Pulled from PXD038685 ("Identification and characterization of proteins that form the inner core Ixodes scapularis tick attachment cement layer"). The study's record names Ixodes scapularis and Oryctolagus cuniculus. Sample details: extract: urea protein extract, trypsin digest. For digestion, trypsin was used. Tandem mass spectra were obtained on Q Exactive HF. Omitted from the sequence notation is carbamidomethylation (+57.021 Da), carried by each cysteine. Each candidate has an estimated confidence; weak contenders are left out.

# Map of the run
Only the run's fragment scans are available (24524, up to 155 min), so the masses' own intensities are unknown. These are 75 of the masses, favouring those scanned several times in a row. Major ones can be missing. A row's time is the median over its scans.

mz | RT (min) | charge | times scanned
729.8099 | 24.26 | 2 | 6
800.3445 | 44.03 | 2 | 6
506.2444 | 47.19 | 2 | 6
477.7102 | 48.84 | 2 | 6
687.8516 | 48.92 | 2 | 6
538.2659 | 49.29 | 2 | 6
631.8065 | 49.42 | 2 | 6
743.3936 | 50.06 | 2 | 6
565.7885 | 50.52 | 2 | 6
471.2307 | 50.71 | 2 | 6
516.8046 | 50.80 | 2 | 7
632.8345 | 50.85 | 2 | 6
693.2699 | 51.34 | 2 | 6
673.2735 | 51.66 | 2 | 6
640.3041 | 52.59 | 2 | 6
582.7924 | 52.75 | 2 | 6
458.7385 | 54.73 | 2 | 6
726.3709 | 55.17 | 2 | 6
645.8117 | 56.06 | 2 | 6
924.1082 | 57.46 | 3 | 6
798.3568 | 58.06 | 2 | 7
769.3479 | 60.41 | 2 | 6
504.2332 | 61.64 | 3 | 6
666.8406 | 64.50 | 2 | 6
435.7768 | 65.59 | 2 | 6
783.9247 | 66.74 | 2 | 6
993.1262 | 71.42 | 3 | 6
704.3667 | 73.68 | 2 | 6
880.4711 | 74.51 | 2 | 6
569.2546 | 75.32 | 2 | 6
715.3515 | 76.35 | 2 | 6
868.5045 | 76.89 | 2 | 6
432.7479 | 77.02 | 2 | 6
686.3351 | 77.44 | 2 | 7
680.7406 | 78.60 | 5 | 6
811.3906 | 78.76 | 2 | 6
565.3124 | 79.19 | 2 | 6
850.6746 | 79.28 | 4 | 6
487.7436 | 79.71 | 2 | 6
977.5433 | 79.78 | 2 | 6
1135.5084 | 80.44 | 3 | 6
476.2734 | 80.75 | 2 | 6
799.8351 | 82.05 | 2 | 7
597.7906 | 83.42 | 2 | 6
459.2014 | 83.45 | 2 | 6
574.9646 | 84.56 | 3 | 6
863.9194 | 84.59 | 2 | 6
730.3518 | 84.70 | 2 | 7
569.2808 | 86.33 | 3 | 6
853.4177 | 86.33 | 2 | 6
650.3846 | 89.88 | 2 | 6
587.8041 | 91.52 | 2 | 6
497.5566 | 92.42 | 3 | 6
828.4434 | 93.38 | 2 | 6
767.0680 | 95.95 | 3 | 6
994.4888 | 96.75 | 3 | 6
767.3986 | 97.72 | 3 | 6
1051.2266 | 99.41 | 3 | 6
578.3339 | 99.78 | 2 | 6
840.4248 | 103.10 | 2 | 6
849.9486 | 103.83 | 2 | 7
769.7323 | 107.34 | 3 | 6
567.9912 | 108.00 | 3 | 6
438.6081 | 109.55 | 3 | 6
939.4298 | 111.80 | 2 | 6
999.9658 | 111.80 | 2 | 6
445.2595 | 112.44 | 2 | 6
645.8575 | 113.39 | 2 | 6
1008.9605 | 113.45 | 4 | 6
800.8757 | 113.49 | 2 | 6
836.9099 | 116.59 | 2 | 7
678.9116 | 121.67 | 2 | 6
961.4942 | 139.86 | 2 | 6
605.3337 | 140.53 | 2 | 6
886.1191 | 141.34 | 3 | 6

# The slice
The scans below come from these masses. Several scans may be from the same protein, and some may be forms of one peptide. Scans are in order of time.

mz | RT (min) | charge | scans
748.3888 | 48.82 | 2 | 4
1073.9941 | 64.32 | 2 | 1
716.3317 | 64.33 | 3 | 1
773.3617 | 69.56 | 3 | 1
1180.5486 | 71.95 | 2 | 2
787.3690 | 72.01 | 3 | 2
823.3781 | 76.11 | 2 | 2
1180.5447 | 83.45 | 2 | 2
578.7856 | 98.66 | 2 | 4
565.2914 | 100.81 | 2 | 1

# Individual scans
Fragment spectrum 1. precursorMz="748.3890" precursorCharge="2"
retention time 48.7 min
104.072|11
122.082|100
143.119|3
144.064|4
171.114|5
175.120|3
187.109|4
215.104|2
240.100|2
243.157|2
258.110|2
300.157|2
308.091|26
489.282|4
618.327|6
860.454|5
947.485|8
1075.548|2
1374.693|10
Assignments: 175.120 [y1]
Rank 1: AGALQAAAEGGAPQQR
Reliability: uncertain
Competing matches: none
From: Nuclear protein MDM1 (A0A4D5RW14), if the peptide is right

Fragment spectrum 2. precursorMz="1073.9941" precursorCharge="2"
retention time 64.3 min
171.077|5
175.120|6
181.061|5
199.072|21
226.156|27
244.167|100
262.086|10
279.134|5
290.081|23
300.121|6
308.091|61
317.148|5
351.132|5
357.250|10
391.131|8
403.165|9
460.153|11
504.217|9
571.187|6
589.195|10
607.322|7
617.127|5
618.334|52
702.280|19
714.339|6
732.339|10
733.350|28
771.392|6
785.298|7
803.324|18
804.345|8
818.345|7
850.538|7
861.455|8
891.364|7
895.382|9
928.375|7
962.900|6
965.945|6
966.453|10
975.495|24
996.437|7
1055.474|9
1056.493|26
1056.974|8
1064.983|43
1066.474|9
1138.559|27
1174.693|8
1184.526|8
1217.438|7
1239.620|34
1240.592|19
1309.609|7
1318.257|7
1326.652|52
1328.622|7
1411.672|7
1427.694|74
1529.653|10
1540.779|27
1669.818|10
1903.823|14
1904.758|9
Assignments: 244.167 [y2], 357.250 [y3], 618.334 [y5], 733.350 [y6], 861.455 [y7], 975.495 [y8], 1138.559 [y9], 1239.620 [y10], 1326.652 [y11], 1427.694 [y12], 714.339 [y12++], 1540.779 [y13], 1669.818 [y14], 965.945 [y16++], 1529.653 [b13], 1903.823 [b16], 226.156 [y2-H2O], 1309.609 [y11-NH3], 199.072 [b2-H2O], 300.121 [b3-H2O], 460.153 [b4-H2O], 589.195 [b5-H2O], 702.280 [b6-H2O], 803.324 [b7-H2O], 1064.983 [p-H2O++], 262.086 [internal TC], 290.081 [internal CE], 391.131 [internal TCE], 403.165 [internal CEL], 504.217 [internal TCEL], 966.453 [y16++ 13C]
Rank 1: ESTCELTSTYNKDTCLPK
Reliability: secure
Competing matches: none
From: Salivary cystatin-L (IscW_ISCW018603, B7PKZ2) (or a close relative)

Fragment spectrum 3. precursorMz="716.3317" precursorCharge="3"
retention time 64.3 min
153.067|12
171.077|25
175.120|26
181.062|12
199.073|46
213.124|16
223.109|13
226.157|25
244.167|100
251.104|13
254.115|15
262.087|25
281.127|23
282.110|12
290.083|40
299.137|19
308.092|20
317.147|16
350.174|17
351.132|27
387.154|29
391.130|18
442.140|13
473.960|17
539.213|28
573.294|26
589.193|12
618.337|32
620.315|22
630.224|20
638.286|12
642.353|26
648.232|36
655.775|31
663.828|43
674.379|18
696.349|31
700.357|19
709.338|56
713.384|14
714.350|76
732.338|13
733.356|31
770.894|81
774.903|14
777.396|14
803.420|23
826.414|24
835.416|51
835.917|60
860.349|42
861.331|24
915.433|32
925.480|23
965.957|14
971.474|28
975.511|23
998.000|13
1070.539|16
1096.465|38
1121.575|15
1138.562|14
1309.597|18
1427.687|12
The same neutral mass as scan 2, in a different charge state and at about the same time. Shared peaks include scan 2's y2, y5, y6, y8, y9, y12, y12++ and y16++.
Assignments: 244.167 [y2], 618.337 [y5], 733.356 [y6], 975.511 [y8], 1138.562 [y9], 620.315 [y10++], 663.828 [y11++], 1427.687 [y12], 714.350 [y12++], 770.894 [y13++], 835.416 [y14++], 915.433 [y15++], 965.957 [y16++], 226.157 [y2-H2O], 826.414 [y14-H2O++], 199.073 [b2-H2O], 589.193 [b5-H2O], 391.130 [internal TCE], 835.917 [y14++ 13C]
Rank 1: ESTCELTSTYNKDTCLPK
Reliability: secure
Competing matches: none
From: Salivary cystatin-L (IscW_ISCW018603, B7PKZ2) (or a close relative)

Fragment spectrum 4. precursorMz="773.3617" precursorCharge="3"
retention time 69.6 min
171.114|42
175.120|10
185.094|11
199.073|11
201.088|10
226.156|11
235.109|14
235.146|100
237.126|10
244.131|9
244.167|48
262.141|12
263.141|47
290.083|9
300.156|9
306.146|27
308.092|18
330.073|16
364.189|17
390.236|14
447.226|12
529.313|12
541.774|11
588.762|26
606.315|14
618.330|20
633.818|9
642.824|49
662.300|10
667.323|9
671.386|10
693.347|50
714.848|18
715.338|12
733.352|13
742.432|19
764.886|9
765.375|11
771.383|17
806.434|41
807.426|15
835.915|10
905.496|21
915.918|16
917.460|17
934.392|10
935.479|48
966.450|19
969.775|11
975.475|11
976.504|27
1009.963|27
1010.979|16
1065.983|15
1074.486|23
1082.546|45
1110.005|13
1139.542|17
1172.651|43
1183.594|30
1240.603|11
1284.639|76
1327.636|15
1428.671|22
Compared with scan 2, this peptide measures about 171.09 Da heavier. Shared peaks include that scan's y2, y5 and y6.
Assignments: 244.167 [y2], 618.330 [y5], 733.352 [y6], 1139.542 [y9], 1240.603 [y10], 1327.636 [y11], 1428.671 [y12], 714.848 [y12++], 771.383 [y13++], 835.915 [y14++], 915.918 [y15++], 966.450 [y16++], 1009.963 [y17++], 1074.486 [y18++], 1110.005 [y19++], 171.114 [b2], 300.156 [b3], 226.156 [y2-H2O], 715.338 [y6-H2O], 1065.983 [y18-NH3++]
Rank 1: VAESTCELTSTYN(deam)KDTCLPK
Reliability: probable
Competing matches: none
From: Salivary cystatin-L (IscW_ISCW018603, B7PKZ2) (or a close relative)

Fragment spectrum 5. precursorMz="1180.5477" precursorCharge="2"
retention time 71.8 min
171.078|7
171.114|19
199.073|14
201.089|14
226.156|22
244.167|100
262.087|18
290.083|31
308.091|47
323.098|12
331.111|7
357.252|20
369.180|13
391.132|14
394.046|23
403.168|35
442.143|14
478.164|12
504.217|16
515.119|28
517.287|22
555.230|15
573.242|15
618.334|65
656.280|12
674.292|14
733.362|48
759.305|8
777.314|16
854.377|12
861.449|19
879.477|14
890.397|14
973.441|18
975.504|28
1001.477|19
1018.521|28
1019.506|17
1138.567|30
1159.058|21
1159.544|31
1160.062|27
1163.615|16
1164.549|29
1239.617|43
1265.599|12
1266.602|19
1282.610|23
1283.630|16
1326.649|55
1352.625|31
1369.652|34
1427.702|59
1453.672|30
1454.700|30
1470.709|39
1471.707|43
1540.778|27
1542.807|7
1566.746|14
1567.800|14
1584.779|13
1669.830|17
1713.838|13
Assignments: -
Rank 1: none found

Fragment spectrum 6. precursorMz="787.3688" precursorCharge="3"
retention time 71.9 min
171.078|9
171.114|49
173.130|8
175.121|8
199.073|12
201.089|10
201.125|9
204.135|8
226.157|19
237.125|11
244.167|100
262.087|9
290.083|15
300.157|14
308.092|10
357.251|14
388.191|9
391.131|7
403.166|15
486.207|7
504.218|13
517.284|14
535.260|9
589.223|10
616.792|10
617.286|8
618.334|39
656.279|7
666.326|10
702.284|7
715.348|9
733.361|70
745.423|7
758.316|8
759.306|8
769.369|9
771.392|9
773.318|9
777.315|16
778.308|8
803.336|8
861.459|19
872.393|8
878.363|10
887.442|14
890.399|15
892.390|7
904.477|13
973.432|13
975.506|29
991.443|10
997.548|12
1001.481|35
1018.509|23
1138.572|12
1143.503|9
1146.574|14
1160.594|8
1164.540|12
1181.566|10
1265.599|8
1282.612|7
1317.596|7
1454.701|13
Compared with scan 4, the neutral mass is about 42.02 Da heavier. The peaks in common include scan 4's b2, b3, y2, y5 and y6. Shifted by that mass: that scan's y9 to 1181.566, y10 to 1282.612.
Assignments: 244.167 [y2], 357.251 [y3], 517.284 [y4], 618.334 [y5], 733.361 [y6], 1018.509 [y8], 1181.566 [y9], 1282.612 [y10], 171.114 [b2], 300.157 [b3], 777.315 [b7], 890.399 [b8], 991.443 [b9], 226.157 [y2-H2O], 715.348 [y6-H2O], 887.442 [y7-NH3], 1001.481 [y8-NH3], 1164.540 [y9-NH3], 1265.599 [y10-NH3], 759.306 [b7-H2O], 872.393 [b8-H2O], 973.432 [b9-H2O], 201.089 [internal AE], 262.087 [internal TC], 290.083 [internal CE], 391.131 [internal TCE], 403.166 [internal CEL], 504.218 [internal TCEL]
Rank 1: VAESTCELTSTYNK(carb)DTCLPK
Reliability: probable
Competing matches: none
From: Salivary cystatin-L (IscW_ISCW018603, B7PKZ2) (or a close relative)

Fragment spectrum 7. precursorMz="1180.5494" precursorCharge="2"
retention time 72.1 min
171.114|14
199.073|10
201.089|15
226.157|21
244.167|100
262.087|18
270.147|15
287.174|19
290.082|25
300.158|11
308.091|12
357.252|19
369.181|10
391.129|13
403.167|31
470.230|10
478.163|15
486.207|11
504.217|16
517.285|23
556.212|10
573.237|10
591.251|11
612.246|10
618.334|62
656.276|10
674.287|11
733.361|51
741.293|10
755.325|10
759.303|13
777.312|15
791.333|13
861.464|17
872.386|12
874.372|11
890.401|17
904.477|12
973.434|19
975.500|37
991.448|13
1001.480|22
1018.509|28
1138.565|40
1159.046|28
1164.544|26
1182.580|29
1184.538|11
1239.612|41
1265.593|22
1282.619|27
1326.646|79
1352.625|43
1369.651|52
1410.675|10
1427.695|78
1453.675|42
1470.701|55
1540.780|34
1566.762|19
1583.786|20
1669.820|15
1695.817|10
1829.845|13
Same neutral mass and time as scan 6, whose b9, y2, y3, y4, y5, y6, y8 and y10 are here too. So this is probably the same peptide, though this scan can't settle it alone.
Assignments: -
Rank 1: unidentified

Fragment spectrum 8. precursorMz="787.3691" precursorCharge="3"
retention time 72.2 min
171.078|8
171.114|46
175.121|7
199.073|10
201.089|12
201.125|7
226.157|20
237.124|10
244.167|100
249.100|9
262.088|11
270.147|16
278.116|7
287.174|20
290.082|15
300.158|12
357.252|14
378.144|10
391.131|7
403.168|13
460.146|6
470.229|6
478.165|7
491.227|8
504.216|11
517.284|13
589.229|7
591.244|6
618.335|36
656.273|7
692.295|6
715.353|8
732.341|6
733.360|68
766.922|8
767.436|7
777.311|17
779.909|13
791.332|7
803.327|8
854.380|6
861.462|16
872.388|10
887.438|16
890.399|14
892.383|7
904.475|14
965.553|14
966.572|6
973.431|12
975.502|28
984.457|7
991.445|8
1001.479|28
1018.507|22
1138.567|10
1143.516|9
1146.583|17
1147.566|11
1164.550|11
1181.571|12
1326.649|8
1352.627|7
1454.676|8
Same precursor as scan 6 and at about the same time. Shared peaks include that scan's b9, y2, y3, y4, y5, y6, y8 and y9.
Assignments: 244.167 [y2], 357.252 [y3], 517.284 [y4], 618.335 [y5], 733.360 [y6], 1018.507 [y8], 1181.571 [y9], 171.114 [b2], 300.158 [b3], 777.311 [b7], 890.399 [b8], 991.445 [b9], 226.157 [y2-H2O], 715.353 [y6-H2O], 887.438 [y7-NH3], 1001.479 [y8-NH3], 1164.550 [y9-NH3], 1352.627 [y11-NH3], 470.229 [b5-H2O], 872.388 [b8-H2O], 973.431 [b9-H2O], 201.089 [internal AE], 262.088 [internal TC], 278.116 [internal YN], 290.082 [internal CE], 391.131 [internal TCE], 403.168 [internal CEL], 478.165 [internal ESTC], 504.216 [internal TCEL]
Rank 1: VAESTCELTSTYNK(carb)DTCLPK
Reliability: probable
Competing matches: none
From: Salivary cystatin-L (IscW_ISCW018603, B7PKZ2) (or a close relative)

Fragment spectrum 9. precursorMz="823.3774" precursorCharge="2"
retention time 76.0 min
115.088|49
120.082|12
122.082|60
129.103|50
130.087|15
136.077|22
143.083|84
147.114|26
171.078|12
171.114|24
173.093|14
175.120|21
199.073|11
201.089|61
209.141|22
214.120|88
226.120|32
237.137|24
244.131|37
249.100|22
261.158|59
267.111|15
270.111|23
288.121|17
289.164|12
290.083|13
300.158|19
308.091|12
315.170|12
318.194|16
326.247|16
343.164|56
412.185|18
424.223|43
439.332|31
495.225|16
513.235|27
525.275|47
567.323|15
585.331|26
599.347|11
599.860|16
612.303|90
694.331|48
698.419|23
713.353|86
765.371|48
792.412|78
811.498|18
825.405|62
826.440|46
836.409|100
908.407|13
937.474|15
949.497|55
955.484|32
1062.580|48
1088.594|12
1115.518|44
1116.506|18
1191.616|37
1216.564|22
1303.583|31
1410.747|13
Assignments: 147.114 [y1], 261.158 [y2], 424.223 [y3], 525.275 [y4], 612.303 [y5], 713.353 [y6], 826.440 [y7], 955.484 [y8], 1115.518 [y9], 1216.564 [y10], 1303.583 [y11], 143.083 [b1], 214.120 [b2], 343.164 [b3], 129.103 [y1-H2O], 130.087 [y1-NH3], 244.131 [y2-NH3], 937.474 [y8-H2O], 412.185 [b4-H2O], 513.235 [b5-H2O], 115.088 [a1], 315.170 [a3], 173.093 [internal AE-CO], 201.089 [internal AE], 270.111 [internal AES-H2O], 288.121 [internal AES], 290.083 [internal CE], 136.077 [imm Y]
Rank 1: (carb)-VAESTCELTSTYNK
Reliability: probable
Competing matches: none
From: Salivary cystatin-L (IscW_ISCW018603, B7PKZ2) (or a close relative)

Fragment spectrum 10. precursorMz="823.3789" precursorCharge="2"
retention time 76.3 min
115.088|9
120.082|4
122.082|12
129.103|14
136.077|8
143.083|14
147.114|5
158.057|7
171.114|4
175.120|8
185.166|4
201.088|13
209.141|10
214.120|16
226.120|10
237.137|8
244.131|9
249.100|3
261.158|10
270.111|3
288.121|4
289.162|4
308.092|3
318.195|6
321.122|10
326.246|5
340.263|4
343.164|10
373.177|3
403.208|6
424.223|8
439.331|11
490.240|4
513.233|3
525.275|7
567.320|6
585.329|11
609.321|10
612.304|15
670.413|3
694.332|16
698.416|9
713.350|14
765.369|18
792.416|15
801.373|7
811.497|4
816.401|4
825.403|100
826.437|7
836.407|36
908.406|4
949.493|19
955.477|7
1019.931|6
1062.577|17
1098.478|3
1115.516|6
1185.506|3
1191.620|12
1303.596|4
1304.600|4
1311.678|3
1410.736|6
The same precursor as scan 9 and at about the same time. Shared peaks include scan 9's y3, y4, y5, y6, y7, y8, y9 and y11.
Assignments: 147.114 [y1], 261.158 [y2], 424.223 [y3], 525.275 [y4], 612.304 [y5], 713.350 [y6], 826.437 [y7], 955.477 [y8], 1115.516 [y9], 1303.596 [y11], 143.083 [b1], 214.120 [b2], 343.164 [b3], 129.103 [y1-H2O], 244.131 [y2-NH3], 1098.478 [y9-NH3], 513.233 [b5-H2O], 115.088 [a1], 270.111 [internal AES-H2O], 288.121 [internal AES], 136.077 [imm Y], 1304.600 [y11 13C]
Rank 1: (carb)-VAESTCELTSTYNK
Reliability: probable
Competing matches: none
From: Salivary cystatin-L (IscW_ISCW018603, B7PKZ2) (or a close relative)

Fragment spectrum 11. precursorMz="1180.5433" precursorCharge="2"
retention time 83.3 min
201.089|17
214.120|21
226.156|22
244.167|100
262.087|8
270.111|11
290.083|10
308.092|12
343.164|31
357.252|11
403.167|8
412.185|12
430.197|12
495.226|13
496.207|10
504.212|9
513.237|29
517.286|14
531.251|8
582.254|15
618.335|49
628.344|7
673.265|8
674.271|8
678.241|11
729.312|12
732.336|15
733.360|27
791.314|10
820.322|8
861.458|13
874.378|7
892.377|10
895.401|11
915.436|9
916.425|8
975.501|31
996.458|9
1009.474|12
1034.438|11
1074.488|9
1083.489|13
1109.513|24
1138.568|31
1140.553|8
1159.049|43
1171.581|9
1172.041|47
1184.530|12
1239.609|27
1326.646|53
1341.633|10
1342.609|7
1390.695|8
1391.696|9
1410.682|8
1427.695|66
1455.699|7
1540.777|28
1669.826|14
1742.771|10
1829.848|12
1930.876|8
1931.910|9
Same neutral mass as scan 6, at another charge, but 11 min later. A modification may sit on another residue here, which would move the fragments between the two sites. Shared peaks include that scan's y2, y3, y4, y5 and y6.
Assignments: 244.167 [y2], 357.252 [y3], 517.286 [y4], 618.335 [y5], 733.360 [y6], 861.458 [y7], 975.501 [y8], 1138.568 [y9], 1239.609 [y10], 1326.646 [y11], 1427.695 [y12], 1540.777 [y13], 1669.826 [y14], 1829.848 [y15], 915.436 [y15++], 1009.474 [y17++], 1109.513 [y19++], 214.120 [b2], 343.164 [b3], 430.197 [b4], 531.251 [b5], 820.322 [b7], 1742.771 [b15], 226.156 [y2-H2O], 1410.682 [y12-NH3], 412.185 [b4-H2O], 513.237 [b5-H2O], 673.265 [b6-H2O], 1172.041 [p-NH3++], 201.089 [internal AE], 262.087 [internal TC], 290.083 [internal CE], 403.167 [internal CEL]
Rank 1: (carb)-VAESTCELTSTYNKDTCLPK
Reliability: probable
Competing matches: none
From: Salivary cystatin-L (IscW_ISCW018603, B7PKZ2) (or a close relative)

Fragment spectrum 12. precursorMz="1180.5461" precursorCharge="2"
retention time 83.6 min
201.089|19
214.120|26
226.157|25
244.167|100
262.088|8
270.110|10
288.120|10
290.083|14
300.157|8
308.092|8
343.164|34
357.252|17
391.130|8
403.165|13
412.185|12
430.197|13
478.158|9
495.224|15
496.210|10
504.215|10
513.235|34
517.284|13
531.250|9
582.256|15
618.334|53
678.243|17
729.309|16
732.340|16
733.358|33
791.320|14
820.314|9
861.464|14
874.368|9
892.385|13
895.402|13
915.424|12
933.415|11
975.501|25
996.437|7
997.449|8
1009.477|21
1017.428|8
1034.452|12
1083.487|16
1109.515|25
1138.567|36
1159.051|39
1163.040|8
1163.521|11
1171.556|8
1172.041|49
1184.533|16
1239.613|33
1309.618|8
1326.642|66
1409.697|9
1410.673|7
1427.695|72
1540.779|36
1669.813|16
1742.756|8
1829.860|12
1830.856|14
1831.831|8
Same precursor as scan 11 and at about the same time. The peaks in common include scan 11's y11, y12, y13, y14, y15, y15++, y17++ and y19++.
Assignments: 244.167 [y2], 357.252 [y3], 517.284 [y4], 618.334 [y5], 733.358 [y6], 861.464 [y7], 975.501 [y8], 1138.567 [y9], 1239.613 [y10], 1326.642 [y11], 1427.695 [y12], 1540.779 [y13], 1669.813 [y14], 1829.860 [y15], 915.424 [y15++], 1009.477 [y17++], 1109.515 [y19++], 214.120 [b2], 343.164 [b3], 430.197 [b4], 531.250 [b5], 820.314 [b7], 933.415 [b8], 1034.452 [b9], 1742.756 [b15], 226.157 [y2-H2O], 1309.618 [y11-NH3], 1409.697 [y12-H2O], 1410.673 [y12-NH3], 412.185 [b4-H2O], 513.235 [b5-H2O], 1171.556 [p-H2O++], 1172.041 [p-NH3++], 201.089 [internal AE], 262.088 [internal TC], 270.110 [internal AES-H2O], 288.120 [internal AES], 290.083 [internal CE], 391.130 [internal TCE], 403.165 [internal CEL], 504.215 [internal TCEL], 1830.856 [y15 13C]
Rank 1: (carb)-VAESTCELTSTYNKDTCLPK
Reliability: probable
Competing matches: none
From: Salivary cystatin-L (IscW_ISCW018603, B7PKZ2) (or a close relative)

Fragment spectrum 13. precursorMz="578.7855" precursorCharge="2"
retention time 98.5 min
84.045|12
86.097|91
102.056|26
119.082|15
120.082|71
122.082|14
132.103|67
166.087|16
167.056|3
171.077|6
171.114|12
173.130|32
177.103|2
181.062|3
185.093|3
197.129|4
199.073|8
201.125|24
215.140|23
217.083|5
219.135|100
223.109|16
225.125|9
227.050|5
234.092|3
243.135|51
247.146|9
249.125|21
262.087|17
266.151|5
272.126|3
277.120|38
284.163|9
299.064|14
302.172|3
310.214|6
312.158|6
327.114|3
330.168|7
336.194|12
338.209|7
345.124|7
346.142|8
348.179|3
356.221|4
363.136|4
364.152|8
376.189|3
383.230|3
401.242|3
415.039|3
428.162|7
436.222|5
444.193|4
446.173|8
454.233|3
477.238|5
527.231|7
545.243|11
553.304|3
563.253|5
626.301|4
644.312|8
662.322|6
Assignments: 132.103 [y1], 219.135 [y2], 348.179 [y3], 262.087 [b2], 363.136 [b3], 563.253 [b5], 662.322 [b6], 201.125 [y2-H2O], 330.168 [y3-H2O], 477.238 [y4-H2O], 345.124 [b3-H2O], 446.173 [b4-H2O], 545.243 [b5-H2O], 644.312 [b6-H2O], 234.092 [a2], 199.073 [internal ES-H2O], 217.083 [internal ES], 247.146 [internal VF], 249.125 [internal FE-CO], 277.120 [internal FE], 284.163 [internal TTV-H2O], 302.172 [internal TTV], 346.142 [internal FES-H2O], 364.152 [internal FES], 376.189 [internal VFE], 401.242 [internal TTVV], 84.045 [imm E-H2O], 86.097 [imm L/I], 102.056 [imm E], 120.082 [imm F]
Rank 1: TCTTVVFESL
Reliability: secure
Competing matches: none
From: Salivary cystatin-L (IscW_ISCW018603, B7PKZ2)

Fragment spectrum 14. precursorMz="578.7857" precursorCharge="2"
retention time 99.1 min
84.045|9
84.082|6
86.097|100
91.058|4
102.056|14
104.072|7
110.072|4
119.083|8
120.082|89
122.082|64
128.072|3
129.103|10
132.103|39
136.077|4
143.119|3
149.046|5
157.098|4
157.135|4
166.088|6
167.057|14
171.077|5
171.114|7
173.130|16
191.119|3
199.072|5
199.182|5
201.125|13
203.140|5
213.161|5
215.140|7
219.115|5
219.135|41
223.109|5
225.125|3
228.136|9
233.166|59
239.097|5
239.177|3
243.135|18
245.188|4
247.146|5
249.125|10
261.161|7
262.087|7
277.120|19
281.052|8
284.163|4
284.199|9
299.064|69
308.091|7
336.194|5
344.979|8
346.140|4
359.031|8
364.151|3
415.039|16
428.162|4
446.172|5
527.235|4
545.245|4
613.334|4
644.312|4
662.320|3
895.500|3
The same precursor as scan 13. Recurring here: scan 13's b2, b6, y1 and y2.
Assignments: 132.103 [y1], 219.135 [y2], 262.087 [b2], 662.320 [b6], 201.125 [y2-H2O], 446.172 [b4-H2O], 545.245 [b5-H2O], 644.312 [b6-H2O], 346.140 [internal FES-H2O], 364.151 [internal FES], 84.045 [imm E-H2O], 86.097 [imm L/I], 102.056 [imm E], 120.082 [imm F]
Rank 1: TCTTVVFESL
Reliability: uncertain
Competing matches: none
From: Salivary cystatin-L (IscW_ISCW018603, B7PKZ2), if the peptide is right

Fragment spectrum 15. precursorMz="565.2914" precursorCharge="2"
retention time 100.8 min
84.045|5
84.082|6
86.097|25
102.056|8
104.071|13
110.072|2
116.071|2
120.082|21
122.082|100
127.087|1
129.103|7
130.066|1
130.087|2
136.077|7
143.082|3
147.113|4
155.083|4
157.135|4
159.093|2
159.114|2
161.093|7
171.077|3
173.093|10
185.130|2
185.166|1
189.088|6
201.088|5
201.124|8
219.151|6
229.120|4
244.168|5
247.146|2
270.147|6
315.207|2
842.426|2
Assignments: 147.113 [y1], 842.426 [y6], 189.088 [b2], 129.103 [y1-H2O], 130.087 [y1-NH3], 171.077 [b2-H2O], 270.147 [b3-H2O], 161.093 [a2], 84.082 [imm K-NH3], 120.082 [imm F], 159.093 [imm W]
Rank 1: TSVFTWNFK
Reliability: probable
Competing matches: none
From: Fibronectin type-III domain-containing protein (IscW_ISCW010901, B7Q7L6)

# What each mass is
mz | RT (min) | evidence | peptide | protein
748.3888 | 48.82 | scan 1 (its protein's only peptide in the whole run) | AGALQAAAEGGAPQQR (uncertain) | Nuclear protein MDM1 (A0A4D5RW14), if the peptide is right (rests on one peptide)
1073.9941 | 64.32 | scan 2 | ESTCELTSTYNKDTCLPK | IscW_ISCW018603 (or a close relative)
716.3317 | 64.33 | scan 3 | ESTCELTSTYNKDTCLPK | IscW_ISCW018603 (or a close relative)
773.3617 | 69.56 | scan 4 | VAESTCELTSTYN(deam)KDTCLPK | IscW_ISCW018603 (or a close relative)
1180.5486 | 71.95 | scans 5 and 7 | unknown | -
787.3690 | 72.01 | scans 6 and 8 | VAESTCELTSTYNK(carb)DTCLPK | IscW_ISCW018603 (or a close relative)
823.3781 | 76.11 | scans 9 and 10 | (carb)-VAESTCELTSTYNK | IscW_ISCW018603 (or a close relative)
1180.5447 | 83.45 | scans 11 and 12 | (carb)-VAESTCELTSTYNKDTCLPK | IscW_ISCW018603 (or a close relative)
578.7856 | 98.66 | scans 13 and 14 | TCTTVVFESL | IscW_ISCW018603
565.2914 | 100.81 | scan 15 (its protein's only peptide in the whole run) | TSVFTWNFK | Fibronectin type-III domain-containing protein (B7Q7L6) (rests on one peptide)

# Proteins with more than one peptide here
- Scans 2, 3, 4, 6, 8, 9, 10, 11, 12 and 13: 4 peptides of Salivary cystatin-L (IscW_ISCW018603, B7PKZ2). These scans cover residues 84-103 and 110-119 of its 133 residues. 3 of the peptides could also come from a close relative. Scan 14 may belong here too.